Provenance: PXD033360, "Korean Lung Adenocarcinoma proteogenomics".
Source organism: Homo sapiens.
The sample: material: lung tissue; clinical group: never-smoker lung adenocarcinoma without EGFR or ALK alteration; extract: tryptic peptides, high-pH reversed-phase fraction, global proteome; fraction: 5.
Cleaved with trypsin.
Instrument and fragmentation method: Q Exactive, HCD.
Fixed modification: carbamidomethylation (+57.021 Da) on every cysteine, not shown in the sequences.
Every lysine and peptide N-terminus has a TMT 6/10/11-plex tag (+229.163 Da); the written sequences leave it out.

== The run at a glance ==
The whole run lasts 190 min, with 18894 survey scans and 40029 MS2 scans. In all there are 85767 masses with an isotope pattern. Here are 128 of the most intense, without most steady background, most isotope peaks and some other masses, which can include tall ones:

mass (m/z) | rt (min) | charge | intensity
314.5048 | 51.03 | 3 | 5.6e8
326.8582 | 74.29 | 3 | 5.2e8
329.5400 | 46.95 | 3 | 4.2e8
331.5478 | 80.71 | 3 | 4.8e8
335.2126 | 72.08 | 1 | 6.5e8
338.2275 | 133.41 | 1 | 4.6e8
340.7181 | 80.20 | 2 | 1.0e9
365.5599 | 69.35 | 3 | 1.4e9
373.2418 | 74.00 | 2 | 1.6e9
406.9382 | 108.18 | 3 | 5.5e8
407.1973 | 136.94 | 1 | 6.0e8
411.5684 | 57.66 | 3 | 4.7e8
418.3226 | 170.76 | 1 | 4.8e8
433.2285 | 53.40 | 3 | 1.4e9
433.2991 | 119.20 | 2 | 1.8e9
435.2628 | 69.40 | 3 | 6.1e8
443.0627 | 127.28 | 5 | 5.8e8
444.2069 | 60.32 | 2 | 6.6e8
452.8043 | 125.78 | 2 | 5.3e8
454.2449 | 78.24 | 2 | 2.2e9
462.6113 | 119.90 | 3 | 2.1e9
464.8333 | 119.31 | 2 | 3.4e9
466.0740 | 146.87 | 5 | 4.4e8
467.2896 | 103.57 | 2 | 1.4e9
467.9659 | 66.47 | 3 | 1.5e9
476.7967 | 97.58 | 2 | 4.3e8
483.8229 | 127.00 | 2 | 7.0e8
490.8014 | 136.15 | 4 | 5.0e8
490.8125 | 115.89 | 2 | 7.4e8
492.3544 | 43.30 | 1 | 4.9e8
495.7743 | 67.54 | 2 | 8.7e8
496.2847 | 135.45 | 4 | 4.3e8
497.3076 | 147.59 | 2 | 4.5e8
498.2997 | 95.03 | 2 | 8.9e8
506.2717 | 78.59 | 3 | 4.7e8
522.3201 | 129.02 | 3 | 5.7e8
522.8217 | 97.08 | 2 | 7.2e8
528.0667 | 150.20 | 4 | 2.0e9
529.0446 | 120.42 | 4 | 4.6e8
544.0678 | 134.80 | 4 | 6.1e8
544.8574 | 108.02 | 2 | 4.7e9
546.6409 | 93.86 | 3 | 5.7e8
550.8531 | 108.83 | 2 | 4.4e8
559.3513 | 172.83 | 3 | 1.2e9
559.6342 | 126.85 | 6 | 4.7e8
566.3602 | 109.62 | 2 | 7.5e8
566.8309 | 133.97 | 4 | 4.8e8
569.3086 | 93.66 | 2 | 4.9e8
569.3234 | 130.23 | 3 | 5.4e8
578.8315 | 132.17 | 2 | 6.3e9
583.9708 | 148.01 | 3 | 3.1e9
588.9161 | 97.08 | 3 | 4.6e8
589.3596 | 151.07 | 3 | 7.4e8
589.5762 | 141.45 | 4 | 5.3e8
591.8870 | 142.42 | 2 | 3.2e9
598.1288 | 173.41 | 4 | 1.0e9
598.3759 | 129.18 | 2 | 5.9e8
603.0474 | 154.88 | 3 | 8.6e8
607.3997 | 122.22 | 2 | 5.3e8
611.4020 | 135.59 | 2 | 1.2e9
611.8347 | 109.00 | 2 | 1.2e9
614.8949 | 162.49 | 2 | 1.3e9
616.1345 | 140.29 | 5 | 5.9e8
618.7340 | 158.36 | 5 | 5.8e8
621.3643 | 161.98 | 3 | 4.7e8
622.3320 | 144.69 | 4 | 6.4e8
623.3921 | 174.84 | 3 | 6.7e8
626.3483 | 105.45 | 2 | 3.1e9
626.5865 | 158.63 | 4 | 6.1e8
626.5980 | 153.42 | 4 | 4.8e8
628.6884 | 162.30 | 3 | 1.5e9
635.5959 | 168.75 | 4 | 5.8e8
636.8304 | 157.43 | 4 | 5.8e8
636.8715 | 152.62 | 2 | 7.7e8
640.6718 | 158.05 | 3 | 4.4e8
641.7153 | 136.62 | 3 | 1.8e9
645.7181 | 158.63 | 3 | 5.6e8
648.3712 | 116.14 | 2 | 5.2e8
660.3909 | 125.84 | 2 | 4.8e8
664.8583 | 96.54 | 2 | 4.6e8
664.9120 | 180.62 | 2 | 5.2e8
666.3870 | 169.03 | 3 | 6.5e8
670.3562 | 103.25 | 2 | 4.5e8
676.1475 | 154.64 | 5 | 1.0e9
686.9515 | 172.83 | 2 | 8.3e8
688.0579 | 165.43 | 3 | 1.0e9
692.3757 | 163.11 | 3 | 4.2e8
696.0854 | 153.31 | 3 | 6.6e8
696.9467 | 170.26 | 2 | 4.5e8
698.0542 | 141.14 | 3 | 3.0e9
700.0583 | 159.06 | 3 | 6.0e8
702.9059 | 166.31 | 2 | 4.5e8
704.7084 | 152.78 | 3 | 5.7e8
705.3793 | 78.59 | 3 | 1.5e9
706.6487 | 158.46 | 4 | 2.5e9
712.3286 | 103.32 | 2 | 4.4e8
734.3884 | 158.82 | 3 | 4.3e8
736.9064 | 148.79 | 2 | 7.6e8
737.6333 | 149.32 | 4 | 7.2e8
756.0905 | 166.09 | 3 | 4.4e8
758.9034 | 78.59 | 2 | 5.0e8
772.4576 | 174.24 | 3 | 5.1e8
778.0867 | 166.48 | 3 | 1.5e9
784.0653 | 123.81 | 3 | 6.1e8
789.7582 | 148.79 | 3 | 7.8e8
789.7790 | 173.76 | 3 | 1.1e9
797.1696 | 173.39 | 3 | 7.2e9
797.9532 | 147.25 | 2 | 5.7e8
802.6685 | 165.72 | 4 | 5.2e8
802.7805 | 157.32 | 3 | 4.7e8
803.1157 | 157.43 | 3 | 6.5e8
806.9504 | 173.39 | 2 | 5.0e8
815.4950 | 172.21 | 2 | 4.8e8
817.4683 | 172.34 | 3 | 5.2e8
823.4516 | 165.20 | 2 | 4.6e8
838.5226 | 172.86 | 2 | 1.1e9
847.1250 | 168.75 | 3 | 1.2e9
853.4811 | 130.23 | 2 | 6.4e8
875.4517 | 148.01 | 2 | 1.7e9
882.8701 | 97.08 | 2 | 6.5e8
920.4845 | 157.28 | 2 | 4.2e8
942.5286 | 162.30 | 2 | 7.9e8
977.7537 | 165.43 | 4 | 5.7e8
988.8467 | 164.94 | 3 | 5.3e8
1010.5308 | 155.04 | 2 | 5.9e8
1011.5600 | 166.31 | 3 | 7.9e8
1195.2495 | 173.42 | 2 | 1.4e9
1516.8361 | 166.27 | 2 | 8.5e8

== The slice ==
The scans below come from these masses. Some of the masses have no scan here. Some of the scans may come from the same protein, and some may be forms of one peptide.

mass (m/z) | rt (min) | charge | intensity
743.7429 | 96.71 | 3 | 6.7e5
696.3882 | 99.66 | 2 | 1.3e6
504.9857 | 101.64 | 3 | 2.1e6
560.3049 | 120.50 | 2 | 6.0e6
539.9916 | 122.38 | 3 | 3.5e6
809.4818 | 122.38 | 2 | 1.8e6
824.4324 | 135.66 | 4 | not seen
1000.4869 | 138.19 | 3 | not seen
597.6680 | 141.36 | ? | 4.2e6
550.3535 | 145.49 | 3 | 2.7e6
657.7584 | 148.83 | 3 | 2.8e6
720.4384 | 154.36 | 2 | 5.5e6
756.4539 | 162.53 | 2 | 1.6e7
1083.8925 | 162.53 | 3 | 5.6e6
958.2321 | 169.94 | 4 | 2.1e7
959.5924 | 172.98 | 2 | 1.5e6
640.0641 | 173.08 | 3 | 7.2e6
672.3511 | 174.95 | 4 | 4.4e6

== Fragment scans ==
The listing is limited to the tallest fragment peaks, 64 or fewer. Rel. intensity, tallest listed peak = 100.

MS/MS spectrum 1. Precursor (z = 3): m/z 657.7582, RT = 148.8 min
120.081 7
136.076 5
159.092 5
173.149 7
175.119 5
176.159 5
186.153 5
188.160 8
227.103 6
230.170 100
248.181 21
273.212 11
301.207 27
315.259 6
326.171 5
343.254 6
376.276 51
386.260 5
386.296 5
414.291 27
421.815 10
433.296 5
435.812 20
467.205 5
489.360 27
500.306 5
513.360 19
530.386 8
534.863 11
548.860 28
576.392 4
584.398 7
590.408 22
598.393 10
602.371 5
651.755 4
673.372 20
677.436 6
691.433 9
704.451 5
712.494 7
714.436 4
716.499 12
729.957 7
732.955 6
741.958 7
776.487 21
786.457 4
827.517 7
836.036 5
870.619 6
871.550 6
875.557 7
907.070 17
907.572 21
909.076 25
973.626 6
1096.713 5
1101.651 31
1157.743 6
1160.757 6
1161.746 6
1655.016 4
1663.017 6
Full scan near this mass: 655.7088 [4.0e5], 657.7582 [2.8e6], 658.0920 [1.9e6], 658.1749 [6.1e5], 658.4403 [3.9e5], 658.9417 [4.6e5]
What each peak is:
  376.276 y1 +K
  489.360 y2 +L
  590.408 y3 +T
  776.487 y4 +W
  875.557 y5 +V
  1101.651 y7 +PE
  729.957 y8++ +K
  836.036 y10++ +LV
  301.207 b1 +A
  414.291 b2 +L
  513.360 b3 +V
  870.619 b4 +K
  435.812 b4++
  1096.713 b6 +PE
  548.860 b6++
  598.393 b7++ +V
  691.433 b8++ +W
  741.958 b9++ +T
  827.517 y10-NH3++
  732.955 b9-H2O++
  273.212 a1
  386.296 a2
  651.755 precursor-H2O+++
  227.103 int(PE)
  326.171 int(PEV)
  159.092 W immonium
  230.170 tag ion
Proposed peptide: ALVKPEVWTLK
Estimated probability: 0.99
From: Proteasome activator complex subunit 2 (PSME2, Q9UL46)

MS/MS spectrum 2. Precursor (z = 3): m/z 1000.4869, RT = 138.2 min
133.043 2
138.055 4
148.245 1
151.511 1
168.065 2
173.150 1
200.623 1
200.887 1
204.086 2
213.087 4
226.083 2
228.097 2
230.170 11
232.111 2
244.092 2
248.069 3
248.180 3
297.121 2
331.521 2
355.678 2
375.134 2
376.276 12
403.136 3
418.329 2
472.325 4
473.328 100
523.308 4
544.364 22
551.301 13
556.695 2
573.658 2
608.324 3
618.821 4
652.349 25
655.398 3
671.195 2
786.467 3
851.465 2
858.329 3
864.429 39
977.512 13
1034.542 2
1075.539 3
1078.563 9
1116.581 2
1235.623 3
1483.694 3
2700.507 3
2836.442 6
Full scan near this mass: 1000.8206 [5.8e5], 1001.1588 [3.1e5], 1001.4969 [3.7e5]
What each peak is:
  376.276 y1 +K
  473.328 y2 +P
  544.364 y3 +A
  786.467 y5 +NQ
  1075.539 y7 +EC
  551.301 b3 +TGY
  652.349 b4 +T
  864.429 b6 +PD
  977.512 b7 +I
  1078.563 b8 +T
  1483.694 b12
  655.398 y4-NH3
  523.308 a3
  213.087 int(PD)
  226.083 int(NE-H2O)
  244.092 int(NE)
  248.069 int(SC)
  375.134 int(CVD)
  403.136 int(CNQ)
  133.043 C(cam) immonium
  230.170 tag ion
Proposed peptide: TGYTPDITGTSCVDLNECNQAPK
Estimated probability: 0.99
From: Fibrillin-1 (FBN1, P35555)

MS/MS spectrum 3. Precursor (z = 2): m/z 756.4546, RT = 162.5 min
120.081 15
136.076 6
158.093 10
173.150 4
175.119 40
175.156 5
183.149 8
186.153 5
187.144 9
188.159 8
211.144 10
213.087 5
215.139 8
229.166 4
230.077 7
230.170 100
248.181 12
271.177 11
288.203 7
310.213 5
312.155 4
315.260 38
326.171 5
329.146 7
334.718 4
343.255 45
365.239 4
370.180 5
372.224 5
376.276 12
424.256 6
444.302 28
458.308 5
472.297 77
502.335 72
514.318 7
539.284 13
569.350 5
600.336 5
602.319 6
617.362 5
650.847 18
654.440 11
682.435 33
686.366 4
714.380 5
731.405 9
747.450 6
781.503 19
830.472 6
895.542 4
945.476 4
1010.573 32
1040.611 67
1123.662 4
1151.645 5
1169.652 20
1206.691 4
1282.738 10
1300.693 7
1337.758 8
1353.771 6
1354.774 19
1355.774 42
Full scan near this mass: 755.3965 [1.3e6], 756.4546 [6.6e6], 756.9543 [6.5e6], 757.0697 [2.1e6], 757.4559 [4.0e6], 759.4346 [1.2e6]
What each peak is:
  175.119 y1 +R
  288.203 y2 +L
  502.335 y4 +LT
  617.362 y5 +D
  731.405 y6 +N
  830.472 y7 +V
  1040.611 y9 +PL
  1169.652 y10 +E
  343.255 b1 +L
  472.297 b2 +E
  569.350 b3 +P
  682.435 b4 +L
  781.503 b5 +V
  895.542 b6 +N
  1010.573 b7 +D
  1123.662 b8 +L
  158.093 y1-NH3
  271.177 y2-NH3
  372.224 y3-NH3
  600.336 y5-NH3
  714.380 y6-NH3
  1151.645 y10-H2O
  1206.691 b9-H2O
  315.260 a1
  444.302 a2
  654.440 a4
  747.450 precursor-H2O++
  183.149 int(PL-CO)
  187.144 int(LT-CO)
  211.144 int(PL)
  215.139 int(LT)
  230.077 int(ND)
  310.213 int(PLV)
  329.146 int(VND)
  424.256 int(PLVN)
  539.284 int(PLVND)
  230.170 tag ion
Proposed peptide: LEPLVNDLTLR
Estimated probability: 0.99
From: Inhibitor of nuclear factor kappa-B kinase-interacting protein (IKBIP, Q70UQ0)

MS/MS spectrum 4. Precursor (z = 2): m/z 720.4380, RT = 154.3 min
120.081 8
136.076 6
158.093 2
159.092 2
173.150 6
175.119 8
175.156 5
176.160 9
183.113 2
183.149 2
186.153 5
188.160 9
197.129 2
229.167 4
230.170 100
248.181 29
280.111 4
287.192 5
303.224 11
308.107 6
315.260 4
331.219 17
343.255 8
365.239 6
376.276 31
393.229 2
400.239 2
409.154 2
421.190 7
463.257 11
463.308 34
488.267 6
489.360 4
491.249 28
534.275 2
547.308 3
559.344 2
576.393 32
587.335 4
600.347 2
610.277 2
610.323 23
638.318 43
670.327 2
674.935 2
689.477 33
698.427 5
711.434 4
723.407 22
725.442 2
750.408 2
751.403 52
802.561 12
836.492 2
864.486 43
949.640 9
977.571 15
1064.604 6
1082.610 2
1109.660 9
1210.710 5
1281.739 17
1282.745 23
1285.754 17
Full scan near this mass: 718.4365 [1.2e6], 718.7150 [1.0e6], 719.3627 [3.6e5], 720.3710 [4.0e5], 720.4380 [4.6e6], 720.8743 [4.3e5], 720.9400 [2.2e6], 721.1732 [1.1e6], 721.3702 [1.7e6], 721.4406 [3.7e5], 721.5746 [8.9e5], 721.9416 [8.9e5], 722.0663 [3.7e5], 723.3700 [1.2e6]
What each peak is:
  376.276 y1 +K
  463.308 y2 +S
  576.393 y3 +L
  689.477 y4 +I
  802.561 y5 +I
  1109.660 y7 +CF
  331.219 b1 +T
  491.249 b2 +C
  638.318 b3 +F
  751.403 b4 +I
  864.486 b5 +I
  977.571 b6 +L
  1064.604 b7 +S
  303.224 a1
  463.257 a2
  610.323 a3
  723.407 a4
  836.492 a5
  711.434 precursor-H2O++
  280.111 int(CF-CO)
  308.107 int(CF)
  421.190 int(CFI)
  534.275 int(CFII)
  120.081 F immonium
  230.170 tag ion
Proposed peptide: TCFIILSK
Estimated probability: 0.99
From: Exportin-T (XPOT, O43592)

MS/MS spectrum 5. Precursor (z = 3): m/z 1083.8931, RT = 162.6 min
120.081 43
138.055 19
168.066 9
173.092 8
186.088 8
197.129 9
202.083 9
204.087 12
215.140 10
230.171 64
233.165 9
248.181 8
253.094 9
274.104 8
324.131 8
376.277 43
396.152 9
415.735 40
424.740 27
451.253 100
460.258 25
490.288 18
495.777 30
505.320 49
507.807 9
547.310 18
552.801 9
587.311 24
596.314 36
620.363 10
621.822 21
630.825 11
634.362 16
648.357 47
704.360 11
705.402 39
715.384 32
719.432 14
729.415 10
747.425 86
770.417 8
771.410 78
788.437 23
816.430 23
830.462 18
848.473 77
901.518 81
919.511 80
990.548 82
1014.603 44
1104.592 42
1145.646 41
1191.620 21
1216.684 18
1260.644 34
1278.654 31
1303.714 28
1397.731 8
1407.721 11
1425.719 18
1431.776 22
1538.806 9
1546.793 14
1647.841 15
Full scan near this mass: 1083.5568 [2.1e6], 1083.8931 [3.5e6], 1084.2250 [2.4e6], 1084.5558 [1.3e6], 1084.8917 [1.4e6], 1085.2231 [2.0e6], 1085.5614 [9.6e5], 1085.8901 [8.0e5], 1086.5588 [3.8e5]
What each peak is:
  376.277 y1 +K
  505.320 y2 +E
  634.362 y3 +E
  705.402 y4 +A
  490.288 b2 +PY
  547.310 b3 +G
  648.357 b4 +T
  747.425 b5 +V
  848.473 b6 +T
  919.511 b7 +A
  990.548 b8 +A
  1104.592 b9 +N
  1191.620 b10 +S
  1278.654 b11 +S
  1425.719 b12 +F
  1538.806 b13 +L
  788.437 y5-CH4SO
  901.518 y6-CH4SO
  1014.603 y7-CH4SO
  1145.646 y8-CH4SO
  1216.684 y9-CH4SO
  1303.714 y10-CH4SO
  1431.776 y12-CH4SO
  1546.793 y13-CH4SO
  1647.841 y14-CH4SO
  729.415 b5-H2O
  830.462 b6-H2O
  1260.644 b11-H2O
  1407.721 b12-H2O
  620.363 a4
  719.432 a5
  1397.731 a12
  173.092 int(TA)
  186.088 int(AN)
  197.129 int(LT-H2O)
  202.083 int(NS)
  215.140 int(LT)
  274.104 int(TDG)
  120.081 F immonium
  230.171 tag ion
Proposed peptide: PYGTVTAANSSFLTDGASAMLIM(ox)AEEK
Estimated probability: 0.50
Not ruled out: PYGTVTAANSSFLTDGASAM(ox)LIMAEEK 0.40
From: Trifunctional enzyme subunit beta, mitochondrial (HADHB, P55084)

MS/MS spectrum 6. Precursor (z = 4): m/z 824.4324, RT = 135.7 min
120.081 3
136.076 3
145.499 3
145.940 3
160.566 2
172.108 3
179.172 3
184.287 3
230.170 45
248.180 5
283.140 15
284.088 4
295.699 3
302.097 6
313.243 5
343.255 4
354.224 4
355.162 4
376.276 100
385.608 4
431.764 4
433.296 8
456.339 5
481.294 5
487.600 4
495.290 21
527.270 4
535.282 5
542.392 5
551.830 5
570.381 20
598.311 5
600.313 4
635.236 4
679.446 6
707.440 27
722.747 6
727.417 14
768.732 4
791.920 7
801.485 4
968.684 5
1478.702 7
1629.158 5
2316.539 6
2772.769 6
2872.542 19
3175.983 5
What each peak is: -
Proposed peptide: no peptide assigned

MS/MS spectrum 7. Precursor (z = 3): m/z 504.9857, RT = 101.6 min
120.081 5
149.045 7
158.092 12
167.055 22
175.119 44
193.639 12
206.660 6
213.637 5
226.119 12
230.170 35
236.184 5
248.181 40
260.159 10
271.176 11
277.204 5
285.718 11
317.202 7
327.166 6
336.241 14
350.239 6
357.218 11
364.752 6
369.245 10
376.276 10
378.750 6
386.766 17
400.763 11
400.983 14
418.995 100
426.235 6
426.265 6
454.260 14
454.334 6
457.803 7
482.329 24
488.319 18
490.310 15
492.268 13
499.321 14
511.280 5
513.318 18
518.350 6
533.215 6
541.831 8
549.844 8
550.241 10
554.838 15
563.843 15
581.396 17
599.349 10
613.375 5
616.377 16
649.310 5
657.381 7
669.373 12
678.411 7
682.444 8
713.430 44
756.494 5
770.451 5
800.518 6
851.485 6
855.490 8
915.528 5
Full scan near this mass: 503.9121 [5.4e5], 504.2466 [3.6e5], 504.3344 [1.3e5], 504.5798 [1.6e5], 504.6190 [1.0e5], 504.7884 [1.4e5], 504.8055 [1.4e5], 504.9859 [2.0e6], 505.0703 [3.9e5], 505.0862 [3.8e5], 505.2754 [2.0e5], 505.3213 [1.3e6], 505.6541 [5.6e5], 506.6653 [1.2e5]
What each peak is:
  175.119 y1 +R
  488.319 y4 +TVL
  616.377 y5 +Q
  713.430 y6 +P
  357.218 y6++
  915.528 y8 +TT
  193.639 b1++ +R
  350.239 b4++ +IVT
  800.518 b5 +T
  400.763 b5++
  513.318 b7++ +PQ
  563.843 b8++ +T
  613.375 b9++ +V
  158.092 y1-NH3
  271.176 y2-NH3
  599.349 y5-NH3
  482.329 b2-NH3
  581.396 b3-NH3
  682.444 b4-NH3
  554.838 b8-H2O++
  327.166 int(TPQ)
  426.235 int(PQTV)
  230.170 tag ion
Proposed peptide: RIVTTPQTVLR
Estimated probability: 0.99
From: Large ribosomal subunit protein bL21m (MRPL21, Q7Z2W9)

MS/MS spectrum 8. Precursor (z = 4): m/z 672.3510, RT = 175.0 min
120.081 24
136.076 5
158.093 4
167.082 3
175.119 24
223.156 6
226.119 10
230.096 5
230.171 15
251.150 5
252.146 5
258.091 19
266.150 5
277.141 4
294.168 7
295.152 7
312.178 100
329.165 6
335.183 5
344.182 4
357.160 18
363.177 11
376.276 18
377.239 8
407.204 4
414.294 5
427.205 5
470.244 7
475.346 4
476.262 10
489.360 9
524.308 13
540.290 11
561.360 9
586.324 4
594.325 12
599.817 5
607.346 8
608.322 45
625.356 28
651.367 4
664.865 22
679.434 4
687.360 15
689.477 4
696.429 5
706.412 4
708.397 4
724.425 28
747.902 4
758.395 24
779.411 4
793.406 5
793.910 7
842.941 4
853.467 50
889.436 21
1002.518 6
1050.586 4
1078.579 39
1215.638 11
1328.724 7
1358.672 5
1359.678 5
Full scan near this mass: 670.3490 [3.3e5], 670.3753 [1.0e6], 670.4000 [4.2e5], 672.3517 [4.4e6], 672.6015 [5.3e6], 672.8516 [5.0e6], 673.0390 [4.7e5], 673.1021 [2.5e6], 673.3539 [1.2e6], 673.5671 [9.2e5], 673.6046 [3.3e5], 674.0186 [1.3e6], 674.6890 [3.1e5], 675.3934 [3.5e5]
What each peak is:
  175.119 y1 +R
  312.178 y2 +H
  427.205 y3 +D
  540.290 y4 +L
  687.360 y5 +F
  344.182 y5++
  758.395 y6 +A
  889.436 y7 +M
  1002.518 y8 +L
  1358.672 y11 +PCV
  377.239 b1 +F
  524.308 b2 +F
  625.356 b3 +T
  724.425 b4 +V
  853.467 b5 +E
  1078.579 b7 +PQ
  1215.638 b8 +H
  608.322 b8++
  1328.724 b9 +I
  664.865 b9++
  793.406 b11++ +PC
  842.941 b12++ +V
  158.093 y1-NH3
  294.168 y2-H2O
  295.152 y2-NH3
  607.346 b3-H2O
  706.412 b4-H2O
  696.429 a4
  1050.586 a7
  223.156 int(HI-CO)
  226.119 int(PQ)
  230.096 int(PC-CO)
  251.150 int(HI)
  258.091 int(PC)
  357.160 int(PCV)
  363.177 int(PQH)
  470.244 int(IPCV)
  476.262 int(PQHI)
  120.081 F immonium
  230.171 tag ion
  793.910 b11++ 13C
  1359.678 y11 13C
Proposed peptide: FFTVEPQHIPCVLMAFLDHR
Estimated probability: 0.99
From: Exportin-T (XPOT, O43592)

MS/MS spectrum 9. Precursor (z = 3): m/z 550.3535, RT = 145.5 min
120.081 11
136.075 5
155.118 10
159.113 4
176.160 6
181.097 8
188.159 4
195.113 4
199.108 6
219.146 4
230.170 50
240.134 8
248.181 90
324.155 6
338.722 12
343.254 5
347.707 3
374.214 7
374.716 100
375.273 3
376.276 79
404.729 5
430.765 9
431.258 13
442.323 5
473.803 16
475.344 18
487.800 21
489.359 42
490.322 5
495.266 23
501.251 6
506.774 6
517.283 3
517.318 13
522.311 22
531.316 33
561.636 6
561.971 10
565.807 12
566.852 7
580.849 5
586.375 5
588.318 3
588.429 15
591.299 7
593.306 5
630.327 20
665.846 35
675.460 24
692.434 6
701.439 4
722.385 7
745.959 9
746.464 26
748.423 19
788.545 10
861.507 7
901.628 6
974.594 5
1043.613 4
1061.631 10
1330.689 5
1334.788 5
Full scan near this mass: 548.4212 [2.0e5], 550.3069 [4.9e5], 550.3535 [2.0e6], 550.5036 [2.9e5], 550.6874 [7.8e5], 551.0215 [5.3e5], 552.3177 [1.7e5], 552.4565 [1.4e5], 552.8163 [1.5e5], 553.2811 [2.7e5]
What each peak is:
  376.276 y1 +K
  489.359 y2 +L
  588.429 y3 +V
  675.460 y4 +S
  788.545 y5 +L
  861.507 b3 +NKC
  431.258 b3++
  974.594 b4 +L
  487.800 b4++
  1061.631 b5 +S
  531.316 b5++
  580.849 b6++ +V
  1043.613 b5-H2O
  522.311 b5-H2O++
  230.170 tag ion
Proposed peptide: NKCLSVLK
Estimated probability: 0.60
Not ruled out: none of these 0.40
From: Protein mab-21-like 2 (MAB21L2, Q9Y586), if the peptide is right

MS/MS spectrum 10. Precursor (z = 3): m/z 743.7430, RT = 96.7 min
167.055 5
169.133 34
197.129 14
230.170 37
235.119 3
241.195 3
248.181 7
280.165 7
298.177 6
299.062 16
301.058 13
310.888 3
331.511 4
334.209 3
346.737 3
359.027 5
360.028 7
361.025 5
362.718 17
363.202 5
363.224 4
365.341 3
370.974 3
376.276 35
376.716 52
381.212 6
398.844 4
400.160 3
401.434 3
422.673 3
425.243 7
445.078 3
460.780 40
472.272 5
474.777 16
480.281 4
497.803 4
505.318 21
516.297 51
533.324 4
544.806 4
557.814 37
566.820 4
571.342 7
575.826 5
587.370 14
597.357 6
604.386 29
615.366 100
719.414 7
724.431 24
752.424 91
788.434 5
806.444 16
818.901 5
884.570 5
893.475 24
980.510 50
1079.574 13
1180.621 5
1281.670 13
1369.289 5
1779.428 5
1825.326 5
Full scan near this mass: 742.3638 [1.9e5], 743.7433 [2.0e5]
What each peak is:
  376.276 y1 +K
  505.318 y2 +E
  604.386 y3 +V
  719.414 y4 +D
  806.444 y5 +S
  893.475 y6 +S
  980.510 y7 +S
  1079.574 y8 +V
  1180.621 y9 +T
  1281.670 y10 +T
  516.297 b3 +QGT
  615.366 b4 +V
  752.424 b5 +H
  376.716 b5++
  425.243 b6++ +P
  474.777 b7++ +V
  575.826 b9++ +TT
  788.434 y5-H2O
  597.357 b4-H2O
  566.820 b9-H2O++
  587.370 a4
  724.431 a5
  169.133 int(PV-CO)
  197.129 int(PV)
  235.119 int(HP)
  280.165 int(PVT-H2O)
  298.177 int(PVT)
  230.170 tag ion
Proposed peptide: QGTVHPVTTVSSSDVEK
Estimated probability: 0.99
From: Protein mono-ADP-ribosyltransferase PARP12 (PARP12, Q9H0J9)

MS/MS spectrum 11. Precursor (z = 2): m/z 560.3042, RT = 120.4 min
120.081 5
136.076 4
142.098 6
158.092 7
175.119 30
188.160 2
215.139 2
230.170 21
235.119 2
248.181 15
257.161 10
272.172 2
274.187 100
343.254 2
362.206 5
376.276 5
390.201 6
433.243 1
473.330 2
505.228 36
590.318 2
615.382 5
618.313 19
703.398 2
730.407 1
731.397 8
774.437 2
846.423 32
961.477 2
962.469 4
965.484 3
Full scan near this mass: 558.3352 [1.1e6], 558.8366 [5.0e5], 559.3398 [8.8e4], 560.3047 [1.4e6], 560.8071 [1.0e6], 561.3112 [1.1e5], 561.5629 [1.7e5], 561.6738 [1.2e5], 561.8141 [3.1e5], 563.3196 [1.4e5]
What each peak is:
  175.119 y1 +R
  274.187 y2 +V
  615.382 y5 +LID
  730.407 y6 +D
  390.201 b1 +C
  505.228 b2 +D
  618.313 b3 +L
  731.397 b4 +I
  846.423 b5 +D
  158.092 y1-NH3
  257.161 y2-NH3
  362.206 a1
  590.318 a3
  703.398 a4
  230.170 tag ion
Proposed peptide: CDLIDVR
Estimated probability: 0.99
From: Ras-related protein Rab-22A (RAB22A, Q9UL26)

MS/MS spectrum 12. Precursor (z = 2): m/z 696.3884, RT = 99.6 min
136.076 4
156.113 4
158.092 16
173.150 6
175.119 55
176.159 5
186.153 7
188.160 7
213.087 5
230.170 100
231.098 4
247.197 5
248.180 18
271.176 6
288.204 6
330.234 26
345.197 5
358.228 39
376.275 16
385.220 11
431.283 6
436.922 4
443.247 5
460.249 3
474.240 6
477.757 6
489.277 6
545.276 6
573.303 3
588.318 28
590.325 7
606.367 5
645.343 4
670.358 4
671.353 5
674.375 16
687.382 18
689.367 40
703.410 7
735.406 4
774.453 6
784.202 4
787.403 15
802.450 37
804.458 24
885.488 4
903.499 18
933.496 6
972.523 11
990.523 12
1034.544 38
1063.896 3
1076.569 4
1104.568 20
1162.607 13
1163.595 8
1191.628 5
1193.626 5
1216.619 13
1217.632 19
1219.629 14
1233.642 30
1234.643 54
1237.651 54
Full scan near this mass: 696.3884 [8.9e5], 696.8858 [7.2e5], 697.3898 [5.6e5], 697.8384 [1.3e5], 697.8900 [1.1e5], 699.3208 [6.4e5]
What each peak is:
  175.119 y1 +R
  288.204 y2 +L
  489.277 y4 +SN
  590.325 y5 +T
  703.410 y6 +L
  804.458 y7 +T
  933.496 y8 +E
  1034.544 y9 +T
  358.228 b1 +Q
  588.318 b3 +TE
  689.367 b4 +T
  802.450 b5 +L
  903.499 b6 +T
  990.523 b7 +S
  1104.568 b8 +N
  158.092 y1-NH3
  271.176 y2-NH3
  385.220 y3-NH3
  573.303 y5-NH3
  671.353 b4-H2O
  885.488 b6-H2O
  972.523 b7-H2O
  330.234 a1
  431.283 a2
  774.453 a5
  687.382 precursor-H2O++
  213.087 int(TE-H2O)
  231.098 int(TE)
  230.170 tag ion
Proposed peptide: QTETLTSNLR
Estimated probability: 0.99
From: Zinc finger and BTB domain-containing protein 20 (ZBTB20, Q9HC78)
Probable second peptide in the scan: DEALETEK (2+, m/z 696.89): y1 376.275, b2 474.240, b3 545.276, y3 606.367, y4 735.406, b5 787.403

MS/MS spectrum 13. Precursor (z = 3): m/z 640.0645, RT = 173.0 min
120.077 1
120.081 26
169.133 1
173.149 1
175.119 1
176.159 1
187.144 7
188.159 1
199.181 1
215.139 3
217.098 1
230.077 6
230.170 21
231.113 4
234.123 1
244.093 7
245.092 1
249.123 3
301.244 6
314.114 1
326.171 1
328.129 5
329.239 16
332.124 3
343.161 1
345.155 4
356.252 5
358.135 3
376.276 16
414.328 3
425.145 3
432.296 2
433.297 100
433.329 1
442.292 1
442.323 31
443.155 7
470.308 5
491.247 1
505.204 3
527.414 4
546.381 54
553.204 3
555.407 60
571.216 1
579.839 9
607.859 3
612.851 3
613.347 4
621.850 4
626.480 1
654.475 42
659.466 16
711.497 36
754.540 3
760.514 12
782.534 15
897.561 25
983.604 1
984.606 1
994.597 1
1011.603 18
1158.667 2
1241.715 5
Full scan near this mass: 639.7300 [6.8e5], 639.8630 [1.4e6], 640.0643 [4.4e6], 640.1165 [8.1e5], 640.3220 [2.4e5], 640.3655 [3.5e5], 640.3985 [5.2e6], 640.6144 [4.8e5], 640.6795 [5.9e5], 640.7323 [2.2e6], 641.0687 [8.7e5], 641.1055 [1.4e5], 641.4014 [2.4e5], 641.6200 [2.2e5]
What each peak is:
  376.276 y1 +K
  433.297 y2 +G
  546.381 y3 +L
  659.466 y4 +L
  760.514 y5 +T
  329.239 b1 +V
  442.323 b2 +L
  555.407 b3 +L
  654.475 b4 +V
  711.497 b5 +G
  782.534 b6 +A
  897.561 b7 +D
  1011.603 b8 +N
  1158.667 b9 +F
  1241.715 b10-H2O
  301.244 a1
  414.328 a2
  527.414 a3
  626.480 a4
  754.540 a6
  983.604 a8
  187.144 int(TL-CO)
  215.139 int(TL)
  230.077 int(DN)
  231.113 int(FT-H2O)
  244.093 int(GAD)
  249.123 int(FT)
  343.161 int(VGAD)
  358.135 int(GADN)
  120.081 F immonium
  230.170 tag ion
  984.606 a8 13C
Proposed peptide: VLLVGADNFTLLGK
Estimated probability: 0.99
From: Large ribosomal subunit protein bL21m (MRPL21, Q7Z2W9)

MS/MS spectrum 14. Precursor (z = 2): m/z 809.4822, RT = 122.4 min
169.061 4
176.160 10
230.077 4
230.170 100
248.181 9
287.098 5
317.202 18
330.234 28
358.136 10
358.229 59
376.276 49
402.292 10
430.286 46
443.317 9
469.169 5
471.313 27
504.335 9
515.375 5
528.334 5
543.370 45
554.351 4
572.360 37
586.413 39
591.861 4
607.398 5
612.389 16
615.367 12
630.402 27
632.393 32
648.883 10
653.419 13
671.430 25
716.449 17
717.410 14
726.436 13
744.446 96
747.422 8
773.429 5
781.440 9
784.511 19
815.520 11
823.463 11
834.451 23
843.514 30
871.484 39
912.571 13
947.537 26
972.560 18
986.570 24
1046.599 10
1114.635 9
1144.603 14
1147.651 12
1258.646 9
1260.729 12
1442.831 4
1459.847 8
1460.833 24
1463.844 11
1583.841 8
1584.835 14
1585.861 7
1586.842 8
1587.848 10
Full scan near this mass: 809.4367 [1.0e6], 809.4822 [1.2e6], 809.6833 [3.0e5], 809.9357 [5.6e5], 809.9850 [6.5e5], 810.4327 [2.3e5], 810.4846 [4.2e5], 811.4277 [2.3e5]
What each peak is:
  376.276 y1 +K
  504.335 y2 +Q
  632.393 y3 +Q
  747.422 y4 +D
  834.451 y5 +S
  947.537 y6 +L
  1046.599 y7 +V
  1147.651 y8 +T
  1260.729 y9 +L
  358.229 b1 +Q
  471.313 b2 +L
  572.360 b3 +T
  671.430 b4 +V
  784.511 b5 +L
  986.570 b7 +SD
  1114.635 b8 +Q
  615.367 y3-NH3
  554.351 b3-H2O
  653.419 b4-H2O
  330.234 a1
  443.317 a2
  230.170 tag ion
Proposed peptide: QLTVLSDQQK
Estimated probability: 0.99
From: Exportin-T (XPOT, O43592)

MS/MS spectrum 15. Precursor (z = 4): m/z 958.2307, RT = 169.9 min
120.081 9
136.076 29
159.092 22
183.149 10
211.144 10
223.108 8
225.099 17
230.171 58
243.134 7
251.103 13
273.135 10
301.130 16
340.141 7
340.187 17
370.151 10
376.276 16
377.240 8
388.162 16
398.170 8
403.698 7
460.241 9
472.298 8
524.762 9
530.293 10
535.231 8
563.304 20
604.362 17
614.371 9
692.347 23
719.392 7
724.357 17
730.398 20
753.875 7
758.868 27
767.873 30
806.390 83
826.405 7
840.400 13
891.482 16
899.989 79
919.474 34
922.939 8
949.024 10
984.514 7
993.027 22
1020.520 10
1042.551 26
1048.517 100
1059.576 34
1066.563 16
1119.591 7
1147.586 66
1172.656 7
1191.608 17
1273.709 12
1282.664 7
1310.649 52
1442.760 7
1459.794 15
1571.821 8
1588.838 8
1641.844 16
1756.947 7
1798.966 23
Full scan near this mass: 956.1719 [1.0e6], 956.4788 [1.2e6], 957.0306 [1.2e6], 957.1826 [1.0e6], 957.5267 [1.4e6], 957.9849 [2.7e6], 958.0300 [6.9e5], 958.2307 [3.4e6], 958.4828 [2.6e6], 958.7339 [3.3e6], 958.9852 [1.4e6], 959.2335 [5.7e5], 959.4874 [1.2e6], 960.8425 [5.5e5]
What each peak is:
  376.276 y1 +K
  604.362 y3 +NN
  719.392 y4 +D
  1059.576 y7 +PSR
  530.293 y7++
  1172.656 y8 +I
  1273.709 y9 +T
  1459.794 y10 +W
  730.398 y10++
  1588.838 y11 +E
  1798.966 y13 +PL
  899.989 y13++
  993.027 y14++ +W
  1066.563 y15++ +F
  1191.608 y17++ +SY
  377.240 b1 +F
  563.304 b3 +GE
  692.347 b4 +E
  806.390 b5 +N
  919.474 b6 +I
  1048.517 b7 +E
  1147.586 b8 +V
  1310.649 b9 +Y
  724.357 b10++ +H
  767.873 b11++ +S
  922.939 b13++ +YF
  1042.551 y7-NH3
  1442.760 y10-NH3
  891.482 y13-NH3++
  984.514 y14-NH3++
  758.868 b11-H2O++
  840.400 b12-H2O++
  1020.520 a7
  1119.591 a8
  183.149 int(PL-CO)
  211.144 int(PL)
  223.108 int(SY-CO)
  225.099 int(HS)
  243.134 int(IE)
  251.103 int(SY)
  273.135 int(YH-CO)
  301.130 int(YH)
  340.187 int(PLE)
  370.151 int(YHS-H2O)
  388.162 int(YHS)
  398.170 int(SYF)
  535.231 int(HSYF)
  120.081 F immonium
  136.076 Y immonium
  159.092 W immonium
  230.171 tag ion
Proposed peptide: FGEENIEVYHSYFWPLEWTIPSRDNNK at M+1
Estimated probability: 0.99
From: Thioredoxin reductase 1, cytoplasmic (TXNRD1, Q16881)

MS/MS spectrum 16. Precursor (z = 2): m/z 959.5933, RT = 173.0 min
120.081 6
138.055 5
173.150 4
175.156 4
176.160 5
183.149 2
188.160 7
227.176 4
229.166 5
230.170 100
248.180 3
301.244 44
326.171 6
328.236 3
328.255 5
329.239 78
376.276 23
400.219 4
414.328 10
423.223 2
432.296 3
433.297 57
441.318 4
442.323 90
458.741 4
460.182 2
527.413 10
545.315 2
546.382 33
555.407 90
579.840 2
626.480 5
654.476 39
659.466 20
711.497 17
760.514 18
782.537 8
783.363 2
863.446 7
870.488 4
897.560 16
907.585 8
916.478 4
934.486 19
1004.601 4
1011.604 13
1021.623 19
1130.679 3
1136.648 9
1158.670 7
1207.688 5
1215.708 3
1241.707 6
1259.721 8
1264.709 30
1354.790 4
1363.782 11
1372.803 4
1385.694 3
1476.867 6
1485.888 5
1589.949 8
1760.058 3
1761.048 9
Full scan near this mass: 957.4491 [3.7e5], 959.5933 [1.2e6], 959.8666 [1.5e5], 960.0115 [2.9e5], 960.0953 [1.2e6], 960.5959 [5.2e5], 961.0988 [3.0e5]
Same neutral mass as scan 13, at another charge and at about the same time. Recurring here: scan 13's b7, b8, b9, y1, y2, y3, y4 and y5.
What each peak is:
  376.276 y1 +K
  433.297 y2 +G
  546.382 y3 +L
  659.466 y4 +L
  760.514 y5 +T
  907.585 y6 +F
  1021.623 y7 +N
  1136.648 y8 +D
  1207.688 y9 +A
  1264.709 y10 +G
  1363.782 y11 +V
  1476.867 y12 +L
  1589.949 y13 +L
  329.239 b1 +V
  442.323 b2 +L
  555.407 b3 +L
  654.476 b4 +V
  711.497 b5 +G
  782.537 b6 +A
  897.560 b7 +D
  1011.604 b8 +N
  1158.670 b9 +F
  1259.721 b10 +T
  1372.803 b11 +L
  1485.888 b12 +L
  1004.601 y7-NH3
  1241.707 b10-H2O
  1354.790 b11-H2O
  301.244 a1
  414.328 a2
  527.413 a3
  626.480 a4
  1130.679 a9
  227.176 int(LL)
  120.081 F immonium
  230.170 tag ion
Proposed peptide: VLLVGADNFTLLGK
Estimated probability: 0.99
From: Large ribosomal subunit protein bL21m (MRPL21, Q7Z2W9)

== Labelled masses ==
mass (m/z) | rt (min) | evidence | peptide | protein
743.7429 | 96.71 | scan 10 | QGTVHPVTTVSSSDVEK | PARP12
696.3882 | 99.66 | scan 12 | QTETLTSNLR | ZBTB20
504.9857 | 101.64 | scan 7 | RIVTTPQTVLR | MRPL21
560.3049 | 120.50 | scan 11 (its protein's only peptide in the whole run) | CDLIDVR | RAB22A (rests on one peptide)
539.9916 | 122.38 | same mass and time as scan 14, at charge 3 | QLTVLSDQQK | XPOT
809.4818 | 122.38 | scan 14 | QLTVLSDQQK | XPOT
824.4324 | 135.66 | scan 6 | no label | -
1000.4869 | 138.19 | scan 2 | TGYTPDITGTSCVDLNECNQAPK | FBN1
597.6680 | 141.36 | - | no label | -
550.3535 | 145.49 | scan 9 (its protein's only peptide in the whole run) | NKCLSVLK (uncertain) | MAB21L2, if the peptide is right (rests on one peptide)
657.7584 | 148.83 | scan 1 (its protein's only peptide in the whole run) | ALVKPEVWTLK | PSME2 (rests on one peptide)
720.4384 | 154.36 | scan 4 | TCFIILSK | XPOT
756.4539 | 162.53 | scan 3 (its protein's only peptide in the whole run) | LEPLVNDLTLR | IKBIP (rests on one peptide)
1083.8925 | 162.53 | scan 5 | PYGTVTAANSSFLTDGASAMLIM(ox)AEEK (site uncertain) | HADHB
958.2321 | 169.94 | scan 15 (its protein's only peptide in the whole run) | FGEENIEVYHSYFWPLEWTIPSRDNNK at M+1 | TXNRD1 (rests on one peptide)
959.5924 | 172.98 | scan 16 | VLLVGADNFTLLGK | MRPL21
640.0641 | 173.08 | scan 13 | VLLVGADNFTLLGK | MRPL21
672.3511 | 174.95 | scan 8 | FFTVEPQHIPCVLMAFLDHR | XPOT

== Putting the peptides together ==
- Scans 4, 8 and 14: 3 peptides of Exportin-T (XPOT, O43592). These scans cover residues 360-369, 512-531 and 844-851 of its 962 residues.
- Scans 7, 13 and 16: 2 peptides of Large ribosomal subunit protein bL21m (MRPL21, Q7Z2W9). These scans cover residues 133-146 and 184-194 of its 205 residues.